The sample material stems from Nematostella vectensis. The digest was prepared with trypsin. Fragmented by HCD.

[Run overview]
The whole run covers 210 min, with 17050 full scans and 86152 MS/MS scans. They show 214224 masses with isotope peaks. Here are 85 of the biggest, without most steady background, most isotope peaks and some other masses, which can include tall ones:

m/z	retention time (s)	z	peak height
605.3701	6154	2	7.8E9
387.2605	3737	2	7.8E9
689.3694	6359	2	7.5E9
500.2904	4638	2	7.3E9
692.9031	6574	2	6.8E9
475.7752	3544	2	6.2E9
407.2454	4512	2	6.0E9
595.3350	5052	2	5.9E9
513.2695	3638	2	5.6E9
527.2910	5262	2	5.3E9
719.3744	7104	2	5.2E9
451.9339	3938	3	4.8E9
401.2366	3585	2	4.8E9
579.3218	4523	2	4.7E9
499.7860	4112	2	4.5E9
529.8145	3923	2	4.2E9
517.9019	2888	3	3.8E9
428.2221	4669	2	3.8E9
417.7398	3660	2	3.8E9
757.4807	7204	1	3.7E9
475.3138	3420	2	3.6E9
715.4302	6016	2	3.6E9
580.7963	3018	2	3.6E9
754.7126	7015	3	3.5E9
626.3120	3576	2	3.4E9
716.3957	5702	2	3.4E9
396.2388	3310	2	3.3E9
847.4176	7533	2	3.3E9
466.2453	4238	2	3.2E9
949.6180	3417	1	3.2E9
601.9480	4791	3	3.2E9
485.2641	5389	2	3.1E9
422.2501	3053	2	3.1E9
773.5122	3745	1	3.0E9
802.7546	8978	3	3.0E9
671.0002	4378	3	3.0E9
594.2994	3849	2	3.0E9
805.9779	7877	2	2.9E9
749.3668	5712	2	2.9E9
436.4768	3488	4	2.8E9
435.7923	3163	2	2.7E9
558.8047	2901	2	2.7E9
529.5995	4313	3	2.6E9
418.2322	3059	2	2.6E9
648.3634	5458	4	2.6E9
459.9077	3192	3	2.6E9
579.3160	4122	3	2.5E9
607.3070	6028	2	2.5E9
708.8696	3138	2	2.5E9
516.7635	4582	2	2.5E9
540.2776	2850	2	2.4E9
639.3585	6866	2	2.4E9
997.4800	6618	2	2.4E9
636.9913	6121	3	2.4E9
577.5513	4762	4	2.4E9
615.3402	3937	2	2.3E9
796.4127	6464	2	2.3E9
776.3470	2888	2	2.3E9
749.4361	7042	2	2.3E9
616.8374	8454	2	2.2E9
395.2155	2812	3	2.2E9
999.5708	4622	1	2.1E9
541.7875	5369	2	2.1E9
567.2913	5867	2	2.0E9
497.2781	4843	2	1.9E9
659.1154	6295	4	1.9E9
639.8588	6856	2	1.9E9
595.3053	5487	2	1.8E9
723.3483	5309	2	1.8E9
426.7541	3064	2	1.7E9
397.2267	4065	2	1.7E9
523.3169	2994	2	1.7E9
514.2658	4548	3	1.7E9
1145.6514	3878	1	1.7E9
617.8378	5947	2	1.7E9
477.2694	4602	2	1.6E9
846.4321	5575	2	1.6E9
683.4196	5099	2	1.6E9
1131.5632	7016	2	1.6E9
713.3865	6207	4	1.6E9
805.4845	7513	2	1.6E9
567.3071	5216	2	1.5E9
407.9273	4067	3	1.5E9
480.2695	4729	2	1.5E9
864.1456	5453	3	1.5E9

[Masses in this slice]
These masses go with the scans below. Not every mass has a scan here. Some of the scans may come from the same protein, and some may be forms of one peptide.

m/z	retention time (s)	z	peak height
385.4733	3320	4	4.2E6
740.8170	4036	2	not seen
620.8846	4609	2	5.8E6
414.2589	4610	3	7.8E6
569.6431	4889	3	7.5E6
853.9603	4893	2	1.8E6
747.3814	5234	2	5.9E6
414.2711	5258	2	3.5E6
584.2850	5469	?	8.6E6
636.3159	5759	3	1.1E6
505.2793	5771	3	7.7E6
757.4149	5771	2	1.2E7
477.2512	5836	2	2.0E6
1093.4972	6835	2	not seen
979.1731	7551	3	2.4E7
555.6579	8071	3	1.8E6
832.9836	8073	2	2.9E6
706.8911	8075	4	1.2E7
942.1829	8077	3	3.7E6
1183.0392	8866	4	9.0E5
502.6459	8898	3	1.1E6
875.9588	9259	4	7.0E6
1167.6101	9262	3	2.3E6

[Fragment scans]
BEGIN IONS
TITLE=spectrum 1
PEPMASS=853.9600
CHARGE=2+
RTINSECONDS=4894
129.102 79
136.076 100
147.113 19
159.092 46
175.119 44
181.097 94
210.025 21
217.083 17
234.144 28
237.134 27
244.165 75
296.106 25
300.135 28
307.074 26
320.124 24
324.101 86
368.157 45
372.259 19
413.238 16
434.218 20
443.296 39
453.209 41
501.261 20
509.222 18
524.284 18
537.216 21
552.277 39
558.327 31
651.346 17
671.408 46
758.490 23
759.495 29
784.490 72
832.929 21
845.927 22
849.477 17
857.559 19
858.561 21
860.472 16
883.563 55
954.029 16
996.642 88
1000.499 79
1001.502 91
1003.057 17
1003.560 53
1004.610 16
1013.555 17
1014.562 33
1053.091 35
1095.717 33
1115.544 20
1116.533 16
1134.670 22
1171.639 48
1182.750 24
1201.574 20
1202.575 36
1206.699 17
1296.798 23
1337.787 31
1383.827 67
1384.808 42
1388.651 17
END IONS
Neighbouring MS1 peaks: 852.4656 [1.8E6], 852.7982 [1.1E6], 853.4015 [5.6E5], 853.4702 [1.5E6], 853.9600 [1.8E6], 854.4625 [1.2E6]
Shortlist:
1. YC(cam)SNSVLVIIDAKPK - 99%
From: 26S proteasome non-ATPase regulatory subunit 7 (NEMVEDRAFT_v1g161920, A7RRK5)
Fragment annotation:
129.102	y1-H2O+
136.076	Y immonium
147.113	y1+
244.165	y2+
296.106	a2+
324.101	b2+
372.259	y3+
413.238	internal-IIDA
443.296	y4+
558.327	y5+
671.408	y6+
784.490	y7+
883.563	y8+
996.642	y9+
1095.717	y10+
1182.750	y11+
1296.798	y12+
1383.827	y13+

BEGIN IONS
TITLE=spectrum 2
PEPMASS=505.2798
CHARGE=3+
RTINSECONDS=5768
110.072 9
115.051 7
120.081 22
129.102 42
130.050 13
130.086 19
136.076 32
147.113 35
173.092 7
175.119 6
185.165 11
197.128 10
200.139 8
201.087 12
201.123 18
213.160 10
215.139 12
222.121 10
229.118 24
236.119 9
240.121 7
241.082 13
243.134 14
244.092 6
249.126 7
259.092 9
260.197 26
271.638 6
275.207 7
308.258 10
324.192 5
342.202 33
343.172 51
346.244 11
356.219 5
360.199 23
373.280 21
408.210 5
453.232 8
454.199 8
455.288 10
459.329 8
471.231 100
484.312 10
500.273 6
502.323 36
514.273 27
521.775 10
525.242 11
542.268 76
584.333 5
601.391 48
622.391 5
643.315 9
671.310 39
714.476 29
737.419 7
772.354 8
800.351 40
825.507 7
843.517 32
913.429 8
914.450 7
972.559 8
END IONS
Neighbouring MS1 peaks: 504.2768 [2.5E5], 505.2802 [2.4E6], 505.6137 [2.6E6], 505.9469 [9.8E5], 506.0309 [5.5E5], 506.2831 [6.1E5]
Shortlist:
1. LDGAEADQIIDLLK - 90%
From: EF-hand domain-containing protein (NEMVEDRAFT_v1g211472, A7SFH0)
Fragment annotation:
129.102	y1-H2O+
130.086	y1-NH3+
147.113	y1+
201.123	a2+
229.118	b2+
244.092	internal-DGA
260.197	y2+
342.202	internal-IID
373.280	y3+
455.288	internal-IIDL
601.391	y5+
714.476	y6+
825.507	y7-NH3+
913.429	b9+

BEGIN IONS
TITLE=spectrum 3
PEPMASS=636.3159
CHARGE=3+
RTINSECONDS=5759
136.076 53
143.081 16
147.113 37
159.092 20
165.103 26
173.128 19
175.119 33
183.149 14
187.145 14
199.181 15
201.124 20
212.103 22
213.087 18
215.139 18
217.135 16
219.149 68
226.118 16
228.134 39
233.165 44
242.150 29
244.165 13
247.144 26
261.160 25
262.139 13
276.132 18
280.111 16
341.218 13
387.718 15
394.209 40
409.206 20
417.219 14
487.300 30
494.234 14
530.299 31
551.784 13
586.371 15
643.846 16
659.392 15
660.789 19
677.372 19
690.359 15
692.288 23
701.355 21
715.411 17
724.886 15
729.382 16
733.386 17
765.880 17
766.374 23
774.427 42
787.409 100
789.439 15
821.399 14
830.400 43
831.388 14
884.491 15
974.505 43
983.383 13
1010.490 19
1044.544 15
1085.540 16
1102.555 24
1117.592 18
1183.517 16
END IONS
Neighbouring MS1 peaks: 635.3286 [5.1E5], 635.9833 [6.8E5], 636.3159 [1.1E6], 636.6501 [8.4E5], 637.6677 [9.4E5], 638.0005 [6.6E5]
Shortlist:
1. VFEEDALQWEEKLNR as its M+1 isotope - 90%
Fragment annotation:
159.092	W immonium
175.119	y1+
219.149	a2+
247.144	b2+
551.784	y8++
643.846	y10++
659.392	y5+
701.355	y11++
765.880	y12++
821.399	y13-H2O++
830.400	y13++
974.505	y7+
1085.540	y8-NH3+
1102.555	y8+

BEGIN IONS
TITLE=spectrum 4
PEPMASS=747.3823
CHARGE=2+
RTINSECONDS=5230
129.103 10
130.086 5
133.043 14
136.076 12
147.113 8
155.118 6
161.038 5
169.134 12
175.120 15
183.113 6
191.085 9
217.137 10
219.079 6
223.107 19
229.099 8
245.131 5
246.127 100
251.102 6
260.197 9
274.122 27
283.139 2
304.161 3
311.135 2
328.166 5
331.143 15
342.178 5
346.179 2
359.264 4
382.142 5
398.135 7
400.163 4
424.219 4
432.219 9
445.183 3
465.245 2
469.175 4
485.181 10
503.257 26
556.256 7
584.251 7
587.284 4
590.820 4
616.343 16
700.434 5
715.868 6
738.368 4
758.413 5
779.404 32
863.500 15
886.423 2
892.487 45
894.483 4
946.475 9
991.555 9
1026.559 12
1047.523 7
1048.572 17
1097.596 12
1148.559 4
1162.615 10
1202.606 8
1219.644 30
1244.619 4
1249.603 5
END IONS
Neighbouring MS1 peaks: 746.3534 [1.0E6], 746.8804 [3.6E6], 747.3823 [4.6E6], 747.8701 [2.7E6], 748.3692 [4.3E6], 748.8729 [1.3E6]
Shortlist:
1. LMTTTGMNLENLR - 90%
From: Leucine-rich repeat-containing protein 23 (NEMVEDRAFT_v1g237728, A7REV6)
Fragment annotation:
175.120	y1+
217.137	a2+
245.131	b2+
328.166	b3-H2O+
346.179	b3+
587.284	b6-H2O+
738.368	precursor-H2O++
758.413	y6+
946.475	y8+
1047.523	y9+
Likely also present: C(cam)LGNGVLYIAQER/2 at m/z 746.88, with b2+ 274.122, y2+ 304.161, b3+ 331.143, y3+ 432.219, b4+ 445.183, y4+ 503.257, y5+ 616.343, y6+ 779.404, y7+ 892.487, y8+ 991.555, y9+ 1048.572, y10+ 1162.615, y11+ 1219.644

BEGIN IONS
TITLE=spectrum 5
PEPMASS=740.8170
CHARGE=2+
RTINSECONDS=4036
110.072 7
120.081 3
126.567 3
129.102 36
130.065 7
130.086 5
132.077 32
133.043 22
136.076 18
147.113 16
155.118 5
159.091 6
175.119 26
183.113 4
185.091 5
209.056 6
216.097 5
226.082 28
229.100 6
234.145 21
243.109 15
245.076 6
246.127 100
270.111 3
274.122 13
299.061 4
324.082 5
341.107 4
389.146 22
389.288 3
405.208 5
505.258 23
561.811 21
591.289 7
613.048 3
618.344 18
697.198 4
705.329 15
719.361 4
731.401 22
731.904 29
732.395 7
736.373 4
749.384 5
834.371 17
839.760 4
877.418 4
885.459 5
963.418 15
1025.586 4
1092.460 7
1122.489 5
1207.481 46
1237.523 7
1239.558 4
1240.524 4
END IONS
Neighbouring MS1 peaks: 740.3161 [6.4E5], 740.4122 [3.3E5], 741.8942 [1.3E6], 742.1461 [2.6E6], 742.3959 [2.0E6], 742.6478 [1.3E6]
Shortlist:
1. NQDEDEMLGDVSK as its M+1 isotope - 99%
From: UBC core domain-containing protein (NEMVEDRAFT_v1g198482, A7RKM3)
Fragment annotation:
129.102	y1-H2O+
130.086	y1-NH3+
147.113	y1+
226.082	b2-NH3+
234.145	y2+
243.109	b2+
341.107	b3-NH3+
505.258	y5+
618.344	y6+
749.384	y7+
1122.489	y10+
1237.523	y11+

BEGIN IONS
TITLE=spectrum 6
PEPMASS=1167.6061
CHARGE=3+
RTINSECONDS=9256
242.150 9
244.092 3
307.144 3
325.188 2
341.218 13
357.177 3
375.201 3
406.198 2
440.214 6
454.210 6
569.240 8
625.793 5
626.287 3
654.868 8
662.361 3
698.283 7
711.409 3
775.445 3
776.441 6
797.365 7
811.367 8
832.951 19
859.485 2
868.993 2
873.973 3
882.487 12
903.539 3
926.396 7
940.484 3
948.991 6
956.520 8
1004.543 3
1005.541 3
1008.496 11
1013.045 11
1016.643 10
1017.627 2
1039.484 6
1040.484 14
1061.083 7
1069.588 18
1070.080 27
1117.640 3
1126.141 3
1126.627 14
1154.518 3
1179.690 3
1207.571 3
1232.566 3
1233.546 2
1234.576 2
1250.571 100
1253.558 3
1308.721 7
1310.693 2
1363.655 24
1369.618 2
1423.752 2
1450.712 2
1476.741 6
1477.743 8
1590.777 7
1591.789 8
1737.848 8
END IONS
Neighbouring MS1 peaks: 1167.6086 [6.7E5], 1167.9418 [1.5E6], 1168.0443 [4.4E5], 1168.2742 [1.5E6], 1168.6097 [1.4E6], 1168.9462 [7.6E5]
Shortlist:
1. KLPVNHTIIYELQDVFNLLPNLDIEDFC(cam)K - 99%
From: 26S proteasome non-ATPase regulatory subunit 7 (NEMVEDRAFT_v1g161920, A7RRK5)
Fragment annotation:
242.150	internal-LQ
244.092	internal-QD
307.144	y2+
325.188	internal-LPN
341.218	internal-NLL
357.177	internal-LQD
375.201	internal-FNL
406.198	internal-IYE
440.214	internal-PNLD
454.210	y3+
569.240	y4+
625.793	y10++
654.868	b11++
662.361	internal-PVNHTI
698.283	y5+
711.409	b12++
775.445	b13++
811.367	y6+
832.951	b14++
873.973	b15-NH3++
882.487	b15++
903.539	b8+
926.396	y7+
1004.543	b17-NH3++
1013.045	b17++
1016.643	b9+
1039.484	y8+
1061.083	b18-NH3++
1069.588	b18++
1126.141	b19++
1179.690	b10+
1232.566	y10-H2O+
1233.546	y10-NH3+
1234.576	y20-NH3++
1250.571	y10+
1308.721	b11+
1363.655	y11+
1476.741	y12+
1477.743	y12+ M+1
1590.777	y13+
1591.789	y13+ M+1
1737.848	y14+

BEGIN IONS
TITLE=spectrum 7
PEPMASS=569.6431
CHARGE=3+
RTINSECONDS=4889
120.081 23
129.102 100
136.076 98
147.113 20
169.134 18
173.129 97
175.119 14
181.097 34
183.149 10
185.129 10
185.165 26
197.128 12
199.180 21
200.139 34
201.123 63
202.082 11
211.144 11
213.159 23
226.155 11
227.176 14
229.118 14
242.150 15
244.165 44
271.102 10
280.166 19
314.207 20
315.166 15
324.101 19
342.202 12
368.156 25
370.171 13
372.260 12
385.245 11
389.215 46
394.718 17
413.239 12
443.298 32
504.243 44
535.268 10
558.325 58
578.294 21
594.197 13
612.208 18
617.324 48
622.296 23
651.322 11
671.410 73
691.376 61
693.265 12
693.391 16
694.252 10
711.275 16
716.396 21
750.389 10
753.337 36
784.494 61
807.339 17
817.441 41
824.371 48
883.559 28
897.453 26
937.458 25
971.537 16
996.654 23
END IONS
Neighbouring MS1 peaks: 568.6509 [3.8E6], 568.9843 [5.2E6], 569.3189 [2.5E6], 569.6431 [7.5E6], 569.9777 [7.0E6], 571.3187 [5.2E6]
The same neutral mass as scan 1, in a different charge state and at about the same time. Shared peaks include scan 1's y1+, y2+, y3+, y4+, y5+, y6+, y7+ and y8+.
Shortlist:
1. YC(cam)SNSVLVIIDAKPK - 99%
From: 26S proteasome non-ATPase regulatory subunit 7 (NEMVEDRAFT_v1g161920, A7RRK5)
Fragment annotation:
129.102	y1-H2O+
136.076	Y immonium
147.113	y1+
226.155	y2-H2O+
244.165	y2+
315.166	internal-DAK
324.101	b2+
342.202	internal-IID
372.260	y3+
413.239	internal-IIDA
443.298	y4+
558.325	y5+
594.197	b5-H2O+
612.208	b5+
671.410	y6+
693.265	b6-H2O+
694.252	b6-NH3+
711.275	b6+
784.494	y7+
807.339	b7-NH3+
883.559	y8+

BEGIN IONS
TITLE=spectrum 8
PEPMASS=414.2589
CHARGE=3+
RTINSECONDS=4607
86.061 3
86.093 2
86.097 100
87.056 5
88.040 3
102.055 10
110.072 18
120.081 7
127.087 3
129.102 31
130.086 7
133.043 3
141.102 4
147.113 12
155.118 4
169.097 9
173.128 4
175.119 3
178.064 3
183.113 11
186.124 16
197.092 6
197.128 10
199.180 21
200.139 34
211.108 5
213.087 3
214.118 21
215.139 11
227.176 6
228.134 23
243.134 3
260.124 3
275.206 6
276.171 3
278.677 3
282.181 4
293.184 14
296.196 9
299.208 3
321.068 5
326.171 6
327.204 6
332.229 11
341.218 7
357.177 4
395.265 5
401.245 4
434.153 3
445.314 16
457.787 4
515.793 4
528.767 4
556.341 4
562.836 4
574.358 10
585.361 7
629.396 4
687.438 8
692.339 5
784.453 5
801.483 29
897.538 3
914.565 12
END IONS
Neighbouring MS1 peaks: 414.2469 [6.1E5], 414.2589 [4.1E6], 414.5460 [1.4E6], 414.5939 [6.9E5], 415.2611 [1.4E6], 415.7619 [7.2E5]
Shortlist:
1. VNLINLELGKK - 99%
From: WD repeat-containing protein 61 (NEMVEDRAFT_v1g180603, A7RPT3)
Fragment annotation:
86.097	L/I immonium
87.056	N immonium
102.055	E immonium
129.102	y1-H2O+
130.086	y1-NH3+
147.113	y1+
186.124	a2+
197.092	b2-NH3+
199.180	internal-LI-CO
200.139	internal-NL-CO
214.118	b2+
215.139	internal-LE-CO
227.176	internal-LI
228.134	internal-NL
243.134	internal-LE
275.206	y2+
278.677	y5-H2O++
299.208	a3+
327.204	b3+
332.229	y3+
341.218	internal-NLI
357.177	internal-NLE
401.245	y7++
445.314	y4+
457.787	y8++
556.341	y5-H2O+
562.836	y10-NH3++
574.358	y5+
687.438	y6+
784.453	y7-NH3+
801.483	y7+
897.538	y8-NH3+
914.565	y8+

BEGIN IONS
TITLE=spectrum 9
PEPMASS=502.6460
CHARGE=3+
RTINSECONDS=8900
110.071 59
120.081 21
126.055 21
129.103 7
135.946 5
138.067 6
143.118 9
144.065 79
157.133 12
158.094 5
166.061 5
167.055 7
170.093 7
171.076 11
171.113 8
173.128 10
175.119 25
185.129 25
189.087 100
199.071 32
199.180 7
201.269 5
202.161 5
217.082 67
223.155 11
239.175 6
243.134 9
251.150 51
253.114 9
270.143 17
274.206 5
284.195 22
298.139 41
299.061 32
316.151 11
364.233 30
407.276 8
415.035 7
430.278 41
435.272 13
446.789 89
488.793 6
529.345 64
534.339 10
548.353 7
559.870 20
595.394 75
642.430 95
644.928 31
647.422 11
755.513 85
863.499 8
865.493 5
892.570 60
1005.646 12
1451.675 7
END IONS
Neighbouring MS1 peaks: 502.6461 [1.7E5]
Shortlist:
1. DTVAILHLLVALAR as its M+1 isotope - 99%
From: Calponin-homology (CH) domain-containing protein (NEMVEDRAFT_v1g207272, A7S5V6)
Fragment annotation:
110.071	H immonium
143.118	internal-VA-CO
157.133	internal-AI-CO
158.094	y1-NH3+
171.113	internal-VA
175.119	y1+
185.129	internal-AI
189.087	a2+
199.071	b2-H2O+
217.082	b2+
223.155	internal-LH-CO
251.150	internal-LH
284.195	internal-VAI
298.139	b3-H2O+
316.151	b3+
364.233	internal-ILH
430.278	y4+
435.272	internal-AILH
446.789	y8++
488.793	b9++
529.345	y5+
559.870	y10++
595.394	y11++
642.430	y6+
644.928	y12++
755.513	y7+
863.499	b8+
892.570	y8+
1005.646	y9+

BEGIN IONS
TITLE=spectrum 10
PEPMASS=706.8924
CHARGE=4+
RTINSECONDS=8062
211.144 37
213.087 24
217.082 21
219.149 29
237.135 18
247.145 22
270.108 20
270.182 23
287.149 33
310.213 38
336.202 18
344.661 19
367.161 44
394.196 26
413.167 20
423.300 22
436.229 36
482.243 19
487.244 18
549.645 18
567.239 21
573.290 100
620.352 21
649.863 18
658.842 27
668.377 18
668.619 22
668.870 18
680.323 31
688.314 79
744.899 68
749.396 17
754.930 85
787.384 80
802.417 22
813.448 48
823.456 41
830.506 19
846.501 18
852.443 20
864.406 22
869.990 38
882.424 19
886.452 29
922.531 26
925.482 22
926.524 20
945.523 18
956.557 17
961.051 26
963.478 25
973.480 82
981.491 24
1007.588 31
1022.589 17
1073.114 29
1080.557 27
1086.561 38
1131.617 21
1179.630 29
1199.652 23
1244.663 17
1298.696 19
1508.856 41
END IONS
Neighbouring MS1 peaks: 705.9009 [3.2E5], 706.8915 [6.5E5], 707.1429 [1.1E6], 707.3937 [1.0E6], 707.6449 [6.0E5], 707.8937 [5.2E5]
Shortlist:
1. PGPDEAITTVVVHPIVLLSVVDHFNR - 99%
From: 26S proteasome non-ATPase regulatory subunit 7 (NEMVEDRAFT_v1g161920, A7RRK5)
Fragment annotation:
211.144	internal-PI
213.087	internal-PD
237.135	internal-VH
270.108	internal-GPD
287.149	y4++
310.213	internal-PIV
336.202	internal-VVH
344.661	y5++
367.161	b4+
394.196	y6++
413.167	internal-PDEA
436.229	y3+
487.244	y8++
567.239	b6+
573.290	y4+
649.863	y11++
658.842	b13++
680.323	b7+
688.314	y5+
754.930	y13++
787.384	y6+
813.448	b16++
823.456	y14++
864.406	b9-H2O+
869.990	b17++
882.424	b9+
886.452	y7+
922.531	y16++
926.524	b18++
961.051	b19-H2O++
963.478	b10-H2O+
973.480	y8+
981.491	b10+
1022.589	y18++
1073.114	y19++
1080.557	b11+
1086.561	y9+
1179.630	b12+
1199.652	y10+
1508.856	y13+

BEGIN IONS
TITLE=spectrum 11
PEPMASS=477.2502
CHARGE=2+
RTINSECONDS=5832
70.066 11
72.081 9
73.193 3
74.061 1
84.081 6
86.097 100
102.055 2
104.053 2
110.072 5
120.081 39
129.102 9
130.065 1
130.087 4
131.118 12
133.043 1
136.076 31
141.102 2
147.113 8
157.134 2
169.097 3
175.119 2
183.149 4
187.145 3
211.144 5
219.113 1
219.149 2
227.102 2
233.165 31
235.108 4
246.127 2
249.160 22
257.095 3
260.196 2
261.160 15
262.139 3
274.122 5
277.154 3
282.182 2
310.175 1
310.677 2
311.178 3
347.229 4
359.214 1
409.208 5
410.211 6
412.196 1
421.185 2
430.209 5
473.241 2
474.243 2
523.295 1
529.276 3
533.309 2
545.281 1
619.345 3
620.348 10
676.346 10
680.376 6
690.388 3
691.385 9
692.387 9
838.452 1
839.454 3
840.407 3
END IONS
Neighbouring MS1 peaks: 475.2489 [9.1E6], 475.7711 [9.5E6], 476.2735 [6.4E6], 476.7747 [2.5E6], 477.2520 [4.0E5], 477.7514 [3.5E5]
Shortlist:
1. LC(cam)FWSLK - 99%
From: U3 small nucleolar RNA-associated protein 13 C-terminal domain-containing protein (NEMVEDRAFT_v1g217387, A7STS6)
Fragment annotation:
84.081	K-NH3 immonium
86.097	L/I immonium
120.081	F immonium
129.102	y1-H2O+
130.087	y1-NH3+
133.043	C(cam) immonium
147.113	y1+
246.127	a2+
260.196	y2+
274.122	b2+
347.229	y3+
412.196	y6-NH3++
421.185	internal-FWS
533.309	y4+
680.376	y5+
840.407	y6+

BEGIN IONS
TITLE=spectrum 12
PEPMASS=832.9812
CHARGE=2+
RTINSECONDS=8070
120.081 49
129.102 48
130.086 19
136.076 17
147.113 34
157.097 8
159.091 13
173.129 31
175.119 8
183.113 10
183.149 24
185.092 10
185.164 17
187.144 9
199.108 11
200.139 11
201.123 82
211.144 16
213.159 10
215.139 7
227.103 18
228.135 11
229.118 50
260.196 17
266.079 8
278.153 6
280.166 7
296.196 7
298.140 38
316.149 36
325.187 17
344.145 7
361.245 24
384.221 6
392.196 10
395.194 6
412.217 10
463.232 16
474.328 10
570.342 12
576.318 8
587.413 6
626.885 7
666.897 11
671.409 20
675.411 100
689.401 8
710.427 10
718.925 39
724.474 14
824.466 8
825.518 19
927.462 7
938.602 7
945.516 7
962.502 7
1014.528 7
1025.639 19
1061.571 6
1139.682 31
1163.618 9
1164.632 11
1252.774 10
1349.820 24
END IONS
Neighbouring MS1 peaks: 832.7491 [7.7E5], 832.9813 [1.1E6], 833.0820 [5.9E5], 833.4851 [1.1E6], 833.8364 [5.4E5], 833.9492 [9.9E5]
Shortlist:
1. DLSPLNSLTHLLTLK - 99%
From: Leucine-rich repeat-containing protein 23 (NEMVEDRAFT_v1g237728, A7REV6)
Fragment annotation:
129.102	y1-H2O+
130.086	y1-NH3+
147.113	y1+
157.097	internal-SP-CO
183.149	internal-PL-CO
185.092	internal-SP
187.144	internal-LT-CO
200.139	internal-LN-CO
201.123	a2+
211.144	internal-PL
215.139	internal-LT
228.135	internal-LN
229.118	b2+
260.196	y2+
298.140	b3-H2O+
316.149	b3+
325.187	internal-PLN
361.245	y3+
395.194	b4-H2O+
412.217	internal-SPLN
474.328	y4+
570.342	y10++
587.413	y5+
626.885	y11++
666.897	y12-NH3++
675.411	y12++
718.925	y13++
724.474	y6+
824.466	precursor-NH3++
825.518	y7+
938.602	y8+
1025.639	y9+
1139.682	y10+
1349.820	y12+

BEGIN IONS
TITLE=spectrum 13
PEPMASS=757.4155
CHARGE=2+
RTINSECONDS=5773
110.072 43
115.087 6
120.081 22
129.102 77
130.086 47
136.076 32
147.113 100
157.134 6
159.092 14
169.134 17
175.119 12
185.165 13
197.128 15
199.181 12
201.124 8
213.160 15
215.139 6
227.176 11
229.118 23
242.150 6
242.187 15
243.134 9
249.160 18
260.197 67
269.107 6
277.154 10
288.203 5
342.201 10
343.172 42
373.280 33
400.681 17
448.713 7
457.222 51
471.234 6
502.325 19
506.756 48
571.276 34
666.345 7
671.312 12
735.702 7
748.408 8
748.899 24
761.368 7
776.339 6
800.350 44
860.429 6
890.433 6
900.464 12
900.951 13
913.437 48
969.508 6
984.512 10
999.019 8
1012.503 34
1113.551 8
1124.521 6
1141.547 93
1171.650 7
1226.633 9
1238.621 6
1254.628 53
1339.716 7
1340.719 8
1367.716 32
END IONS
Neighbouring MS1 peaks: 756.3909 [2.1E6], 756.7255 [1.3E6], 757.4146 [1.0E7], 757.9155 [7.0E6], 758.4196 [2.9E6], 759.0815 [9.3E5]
Same neutral mass as scan 2, in a different charge state and at about the same time. The peaks in common include scan 2's b2+, b9+, y1+, y2+ and y3+.
Shortlist:
1. LDGAEADQIIDLLK - 75%
2. something else - 25%
From: EF-hand domain-containing protein (NEMVEDRAFT_v1g211472, A7SFH0), if the peptide is right
Fragment annotation:
129.102	y1-H2O+
130.086	y1-NH3+
147.113	y1+
199.181	internal-II-CO
201.124	a2+
227.176	internal-II
229.118	b2+
242.150	internal-QI
242.187	y2-H2O+
260.197	y2+
373.280	y3+
748.408	precursor-H2O++
748.899	precursor-NH3++
800.350	b8+
913.437	b9+
1113.551	a11+
1124.521	b11-NH3+
1141.547	b11+
1226.633	a12+
1254.628	b12+
1339.716	a13+
1340.719	a13+ M+1
1367.716	b13+

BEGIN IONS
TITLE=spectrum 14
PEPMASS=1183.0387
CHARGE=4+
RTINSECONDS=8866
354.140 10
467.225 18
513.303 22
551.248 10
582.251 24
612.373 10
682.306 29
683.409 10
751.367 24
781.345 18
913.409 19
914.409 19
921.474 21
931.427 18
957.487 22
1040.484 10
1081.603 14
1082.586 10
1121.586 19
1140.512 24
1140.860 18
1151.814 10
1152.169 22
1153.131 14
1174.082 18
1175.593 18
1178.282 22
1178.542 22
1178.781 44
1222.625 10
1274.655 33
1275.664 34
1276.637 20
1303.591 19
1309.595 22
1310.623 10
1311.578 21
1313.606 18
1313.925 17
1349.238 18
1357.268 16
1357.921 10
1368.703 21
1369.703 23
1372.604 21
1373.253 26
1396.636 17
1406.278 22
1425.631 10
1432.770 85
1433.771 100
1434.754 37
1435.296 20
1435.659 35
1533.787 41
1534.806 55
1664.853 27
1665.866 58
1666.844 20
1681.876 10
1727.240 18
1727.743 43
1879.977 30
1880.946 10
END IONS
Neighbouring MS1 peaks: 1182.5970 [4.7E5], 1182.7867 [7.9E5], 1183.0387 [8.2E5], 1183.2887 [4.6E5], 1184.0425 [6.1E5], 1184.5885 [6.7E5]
Shortlist:
1. KGVLDVANC(cam)FAVPFDEDDRDQN(deam)VWFLDHDYLENMYAMFK as its M+1 isotope - 60%
2. KGVLDVANC(cam)FAVPFDEDDRDQ(deam)NVWFLDHDYLENMYAMFK as its M+1 isotope - 15%
3. KGVLDVANC(cam)FAVPFDEDDRDQNVWFLDHDYLENMYAMFK as its M+2 isotope - 15%
Either deamidation, or the instrument picked a heavier isotope.
From: 26S proteasome non-ATPase regulatory subunit 7 (NEMVEDRAFT_v1g161920, A7RRK5)
Fragment annotation (top candidate):
513.303	b5+
612.373	b6+
683.409	b7+
781.345	y12++
931.427	b24+++
957.487	b9+
1140.512	b29+++
1152.169	y27+++
1175.593	b11+
1178.282	precursor-H2O++++
1178.542	precursor-NH3++++
1274.655	b12+
1275.664	b12+ M+1
1303.591	b23++
1309.595	y10+
1313.606	b33+++
1349.238	y32+++
1357.268	b34+++
1396.636	b24++
1435.296	b36+++
1727.743	y27++

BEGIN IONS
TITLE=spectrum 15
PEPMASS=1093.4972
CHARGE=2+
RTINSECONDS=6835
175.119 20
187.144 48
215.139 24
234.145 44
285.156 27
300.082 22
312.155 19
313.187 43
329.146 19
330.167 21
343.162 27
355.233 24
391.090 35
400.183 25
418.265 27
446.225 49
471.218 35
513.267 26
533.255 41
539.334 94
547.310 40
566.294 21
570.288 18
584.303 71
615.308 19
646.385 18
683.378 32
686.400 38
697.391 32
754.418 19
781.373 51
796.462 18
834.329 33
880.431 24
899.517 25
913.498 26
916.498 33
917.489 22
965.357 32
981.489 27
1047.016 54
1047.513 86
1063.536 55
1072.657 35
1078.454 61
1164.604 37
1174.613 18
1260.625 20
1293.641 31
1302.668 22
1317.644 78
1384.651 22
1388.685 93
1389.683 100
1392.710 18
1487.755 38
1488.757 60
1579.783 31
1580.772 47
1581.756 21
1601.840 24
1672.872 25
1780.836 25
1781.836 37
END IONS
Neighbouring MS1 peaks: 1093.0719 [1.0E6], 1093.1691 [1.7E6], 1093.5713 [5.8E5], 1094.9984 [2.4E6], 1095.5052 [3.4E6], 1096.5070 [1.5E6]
Shortlist:
1. TIDC(cam)DPVDTWTVTFSPDSK as its M+2 isotope - 99%
From: WD repeat-containing protein 61 (NEMVEDRAFT_v1g180603, A7RPT3)
Fragment annotation:
187.144	a2+
215.139	b2+
234.145	y2+
312.155	b3-H2O+
330.167	b3+
446.225	y4+
533.255	y5+
781.373	y7+
981.489	y9+

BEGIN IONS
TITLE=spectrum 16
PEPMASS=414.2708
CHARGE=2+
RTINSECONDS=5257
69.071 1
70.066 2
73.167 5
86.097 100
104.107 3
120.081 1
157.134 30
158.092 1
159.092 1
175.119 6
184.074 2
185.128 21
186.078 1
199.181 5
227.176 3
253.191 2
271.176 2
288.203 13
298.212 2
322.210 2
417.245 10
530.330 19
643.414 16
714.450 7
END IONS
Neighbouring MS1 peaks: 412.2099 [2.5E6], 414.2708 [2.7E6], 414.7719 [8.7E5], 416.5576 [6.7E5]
Shortlist:
1. LAILELR - 99%
From: Leucine-rich repeat-containing protein 23 (NEMVEDRAFT_v1g237728, A7REV6)
Fragment annotation:
86.097	L/I immonium
157.134	a2+
158.092	y1-NH3+
175.119	y1+
185.128	b2+
199.181	internal-IL-CO
227.176	internal-IL
271.176	y2-NH3+
288.203	y2+
298.212	b3+
322.210	y5++
417.245	y3+
530.330	y4+
643.414	y5+
714.450	y6+

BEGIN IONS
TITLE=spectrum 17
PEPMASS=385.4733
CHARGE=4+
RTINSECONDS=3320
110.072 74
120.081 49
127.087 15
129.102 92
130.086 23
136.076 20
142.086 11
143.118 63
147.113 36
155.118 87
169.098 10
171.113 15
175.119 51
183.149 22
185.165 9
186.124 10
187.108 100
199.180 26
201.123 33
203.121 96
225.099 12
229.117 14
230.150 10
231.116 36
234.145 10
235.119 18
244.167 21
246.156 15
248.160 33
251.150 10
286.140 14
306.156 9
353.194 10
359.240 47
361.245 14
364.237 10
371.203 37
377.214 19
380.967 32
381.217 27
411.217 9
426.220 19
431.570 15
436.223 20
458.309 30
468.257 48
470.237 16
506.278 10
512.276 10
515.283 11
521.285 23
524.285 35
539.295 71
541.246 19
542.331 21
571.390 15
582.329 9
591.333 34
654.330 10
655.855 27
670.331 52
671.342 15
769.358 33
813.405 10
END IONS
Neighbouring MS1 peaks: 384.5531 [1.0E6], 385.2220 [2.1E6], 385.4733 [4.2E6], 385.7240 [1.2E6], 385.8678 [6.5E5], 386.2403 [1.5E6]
Shortlist:
1. KVEGLDRLEHLTK as its M+1 isotope - 95%
From: Leucine-rich repeat-containing protein 23 (NEMVEDRAFT_v1g237728, A7REV6)
Fragment annotation:
110.072	H immonium
129.102	y1-H2O+
130.086	y1-NH3+
147.113	y1+
230.150	y2-H2O+
248.160	y2+
361.245	y3+
380.967	precursor-NH3++++
381.217	precursor-NH3++++ M+1
506.278	y8++
512.276	b9-NH3++
582.329	y10-H2O++
591.333	y10++
655.855	y11++

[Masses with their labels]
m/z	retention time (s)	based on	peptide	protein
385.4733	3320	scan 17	KVEGLDRLEHLTK as its M+1 isotope	Leucine-rich repeat-containing protein 23 (A7REV6)
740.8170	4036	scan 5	NQDEDEMLGDVSK as its M+1 isotope	UBC core domain-containing protein (A7RKM3)
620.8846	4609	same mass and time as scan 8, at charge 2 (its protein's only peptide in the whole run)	VNLINLELGKK	WD repeat-containing protein 61 (A7RPT3) (rests on one peptide)
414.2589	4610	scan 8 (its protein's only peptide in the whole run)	VNLINLELGKK	WD repeat-containing protein 61 (A7RPT3) (rests on one peptide)
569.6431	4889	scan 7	YC(cam)SNSVLVIIDAKPK	26S proteasome non-ATPase regulatory subunit 7 (A7RRK5)
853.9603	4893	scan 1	YC(cam)SNSVLVIIDAKPK	26S proteasome non-ATPase regulatory subunit 7 (A7RRK5)
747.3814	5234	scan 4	LMTTTGMNLENLR	Leucine-rich repeat-containing protein 23 (A7REV6)
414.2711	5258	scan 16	LAILELR	Leucine-rich repeat-containing protein 23 (A7REV6)
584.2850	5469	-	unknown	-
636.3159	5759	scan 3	VFEEDALQWEEKLNR as its M+1 isotope	-
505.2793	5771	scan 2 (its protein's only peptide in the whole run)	LDGAEADQIIDLLK	EF-hand domain-containing protein (A7SFH0) (rests on one peptide)
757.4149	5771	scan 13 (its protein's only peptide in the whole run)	LDGAEADQIIDLLK (uncertain)	EF-hand domain-containing protein (A7SFH0), if the peptide is right (rests on one peptide)
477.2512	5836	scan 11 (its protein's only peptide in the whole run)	LC(cam)FWSLK	U3 small nucleolar RNA-associated protein 13 C-terminal domain-containing protein (A7STS6) (rests on one peptide)
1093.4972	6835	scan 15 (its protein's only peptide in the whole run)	TIDC(cam)DPVDTWTVTFSPDSK as its M+2 isotope	WD repeat-containing protein 61 (A7RPT3) (rests on one peptide)
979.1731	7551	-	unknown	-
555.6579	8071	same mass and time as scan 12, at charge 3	DLSPLNSLTHLLTLK	Leucine-rich repeat-containing protein 23 (A7REV6)
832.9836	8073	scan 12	DLSPLNSLTHLLTLK	Leucine-rich repeat-containing protein 23 (A7REV6)
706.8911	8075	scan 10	PGPDEAITTVVVHPIVLLSVVDHFNR	26S proteasome non-ATPase regulatory subunit 7 (A7RRK5)
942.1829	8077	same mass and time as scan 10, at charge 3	PGPDEAITTVVVHPIVLLSVVDHFNR	26S proteasome non-ATPase regulatory subunit 7 (A7RRK5)
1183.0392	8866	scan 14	KGVLDVANC(cam)FAVPFDEDDRDQN(deam)VWFLDHDYLENMYAMFK as its M+1 isotope (uncertain)	26S proteasome non-ATPase regulatory subunit 7 (A7RRK5)
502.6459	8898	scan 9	DTVAILHLLVALAR as its M+1 isotope	Calponin-homology (CH) domain-containing protein (A7S5V6)
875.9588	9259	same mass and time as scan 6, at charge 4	KLPVNHTIIYELQDVFNLLPNLDIEDFC(cam)K	26S proteasome non-ATPase regulatory subunit 7 (A7RRK5)
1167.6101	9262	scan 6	KLPVNHTIIYELQDVFNLLPNLDIEDFC(cam)K	26S proteasome non-ATPase regulatory subunit 7 (A7RRK5)

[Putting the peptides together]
- Scans 1, 6, 7, 10 and 14: 4 peptides of 26S proteasome non-ATPase regulatory subunit 7 (NEMVEDRAFT_v1g161920, A7RRK5). These scans cover residues 2-27, 47-85, 117-131 and 221-249 of its 335 residues.
- Scans 4, 12, 16 and 17: 4 peptides of Leucine-rich repeat-containing protein 23 (NEMVEDRAFT_v1g237728, A7REV6). These scans cover residues 91-105, 167-173, 177-189 and 200-212 of its 329 residues.
- Scans 8 and 15: 2 peptides of WD repeat-containing protein 61 (NEMVEDRAFT_v1g180603, A7RPT3). These scans cover residues 98-116 and 127-137 of its 302 residues.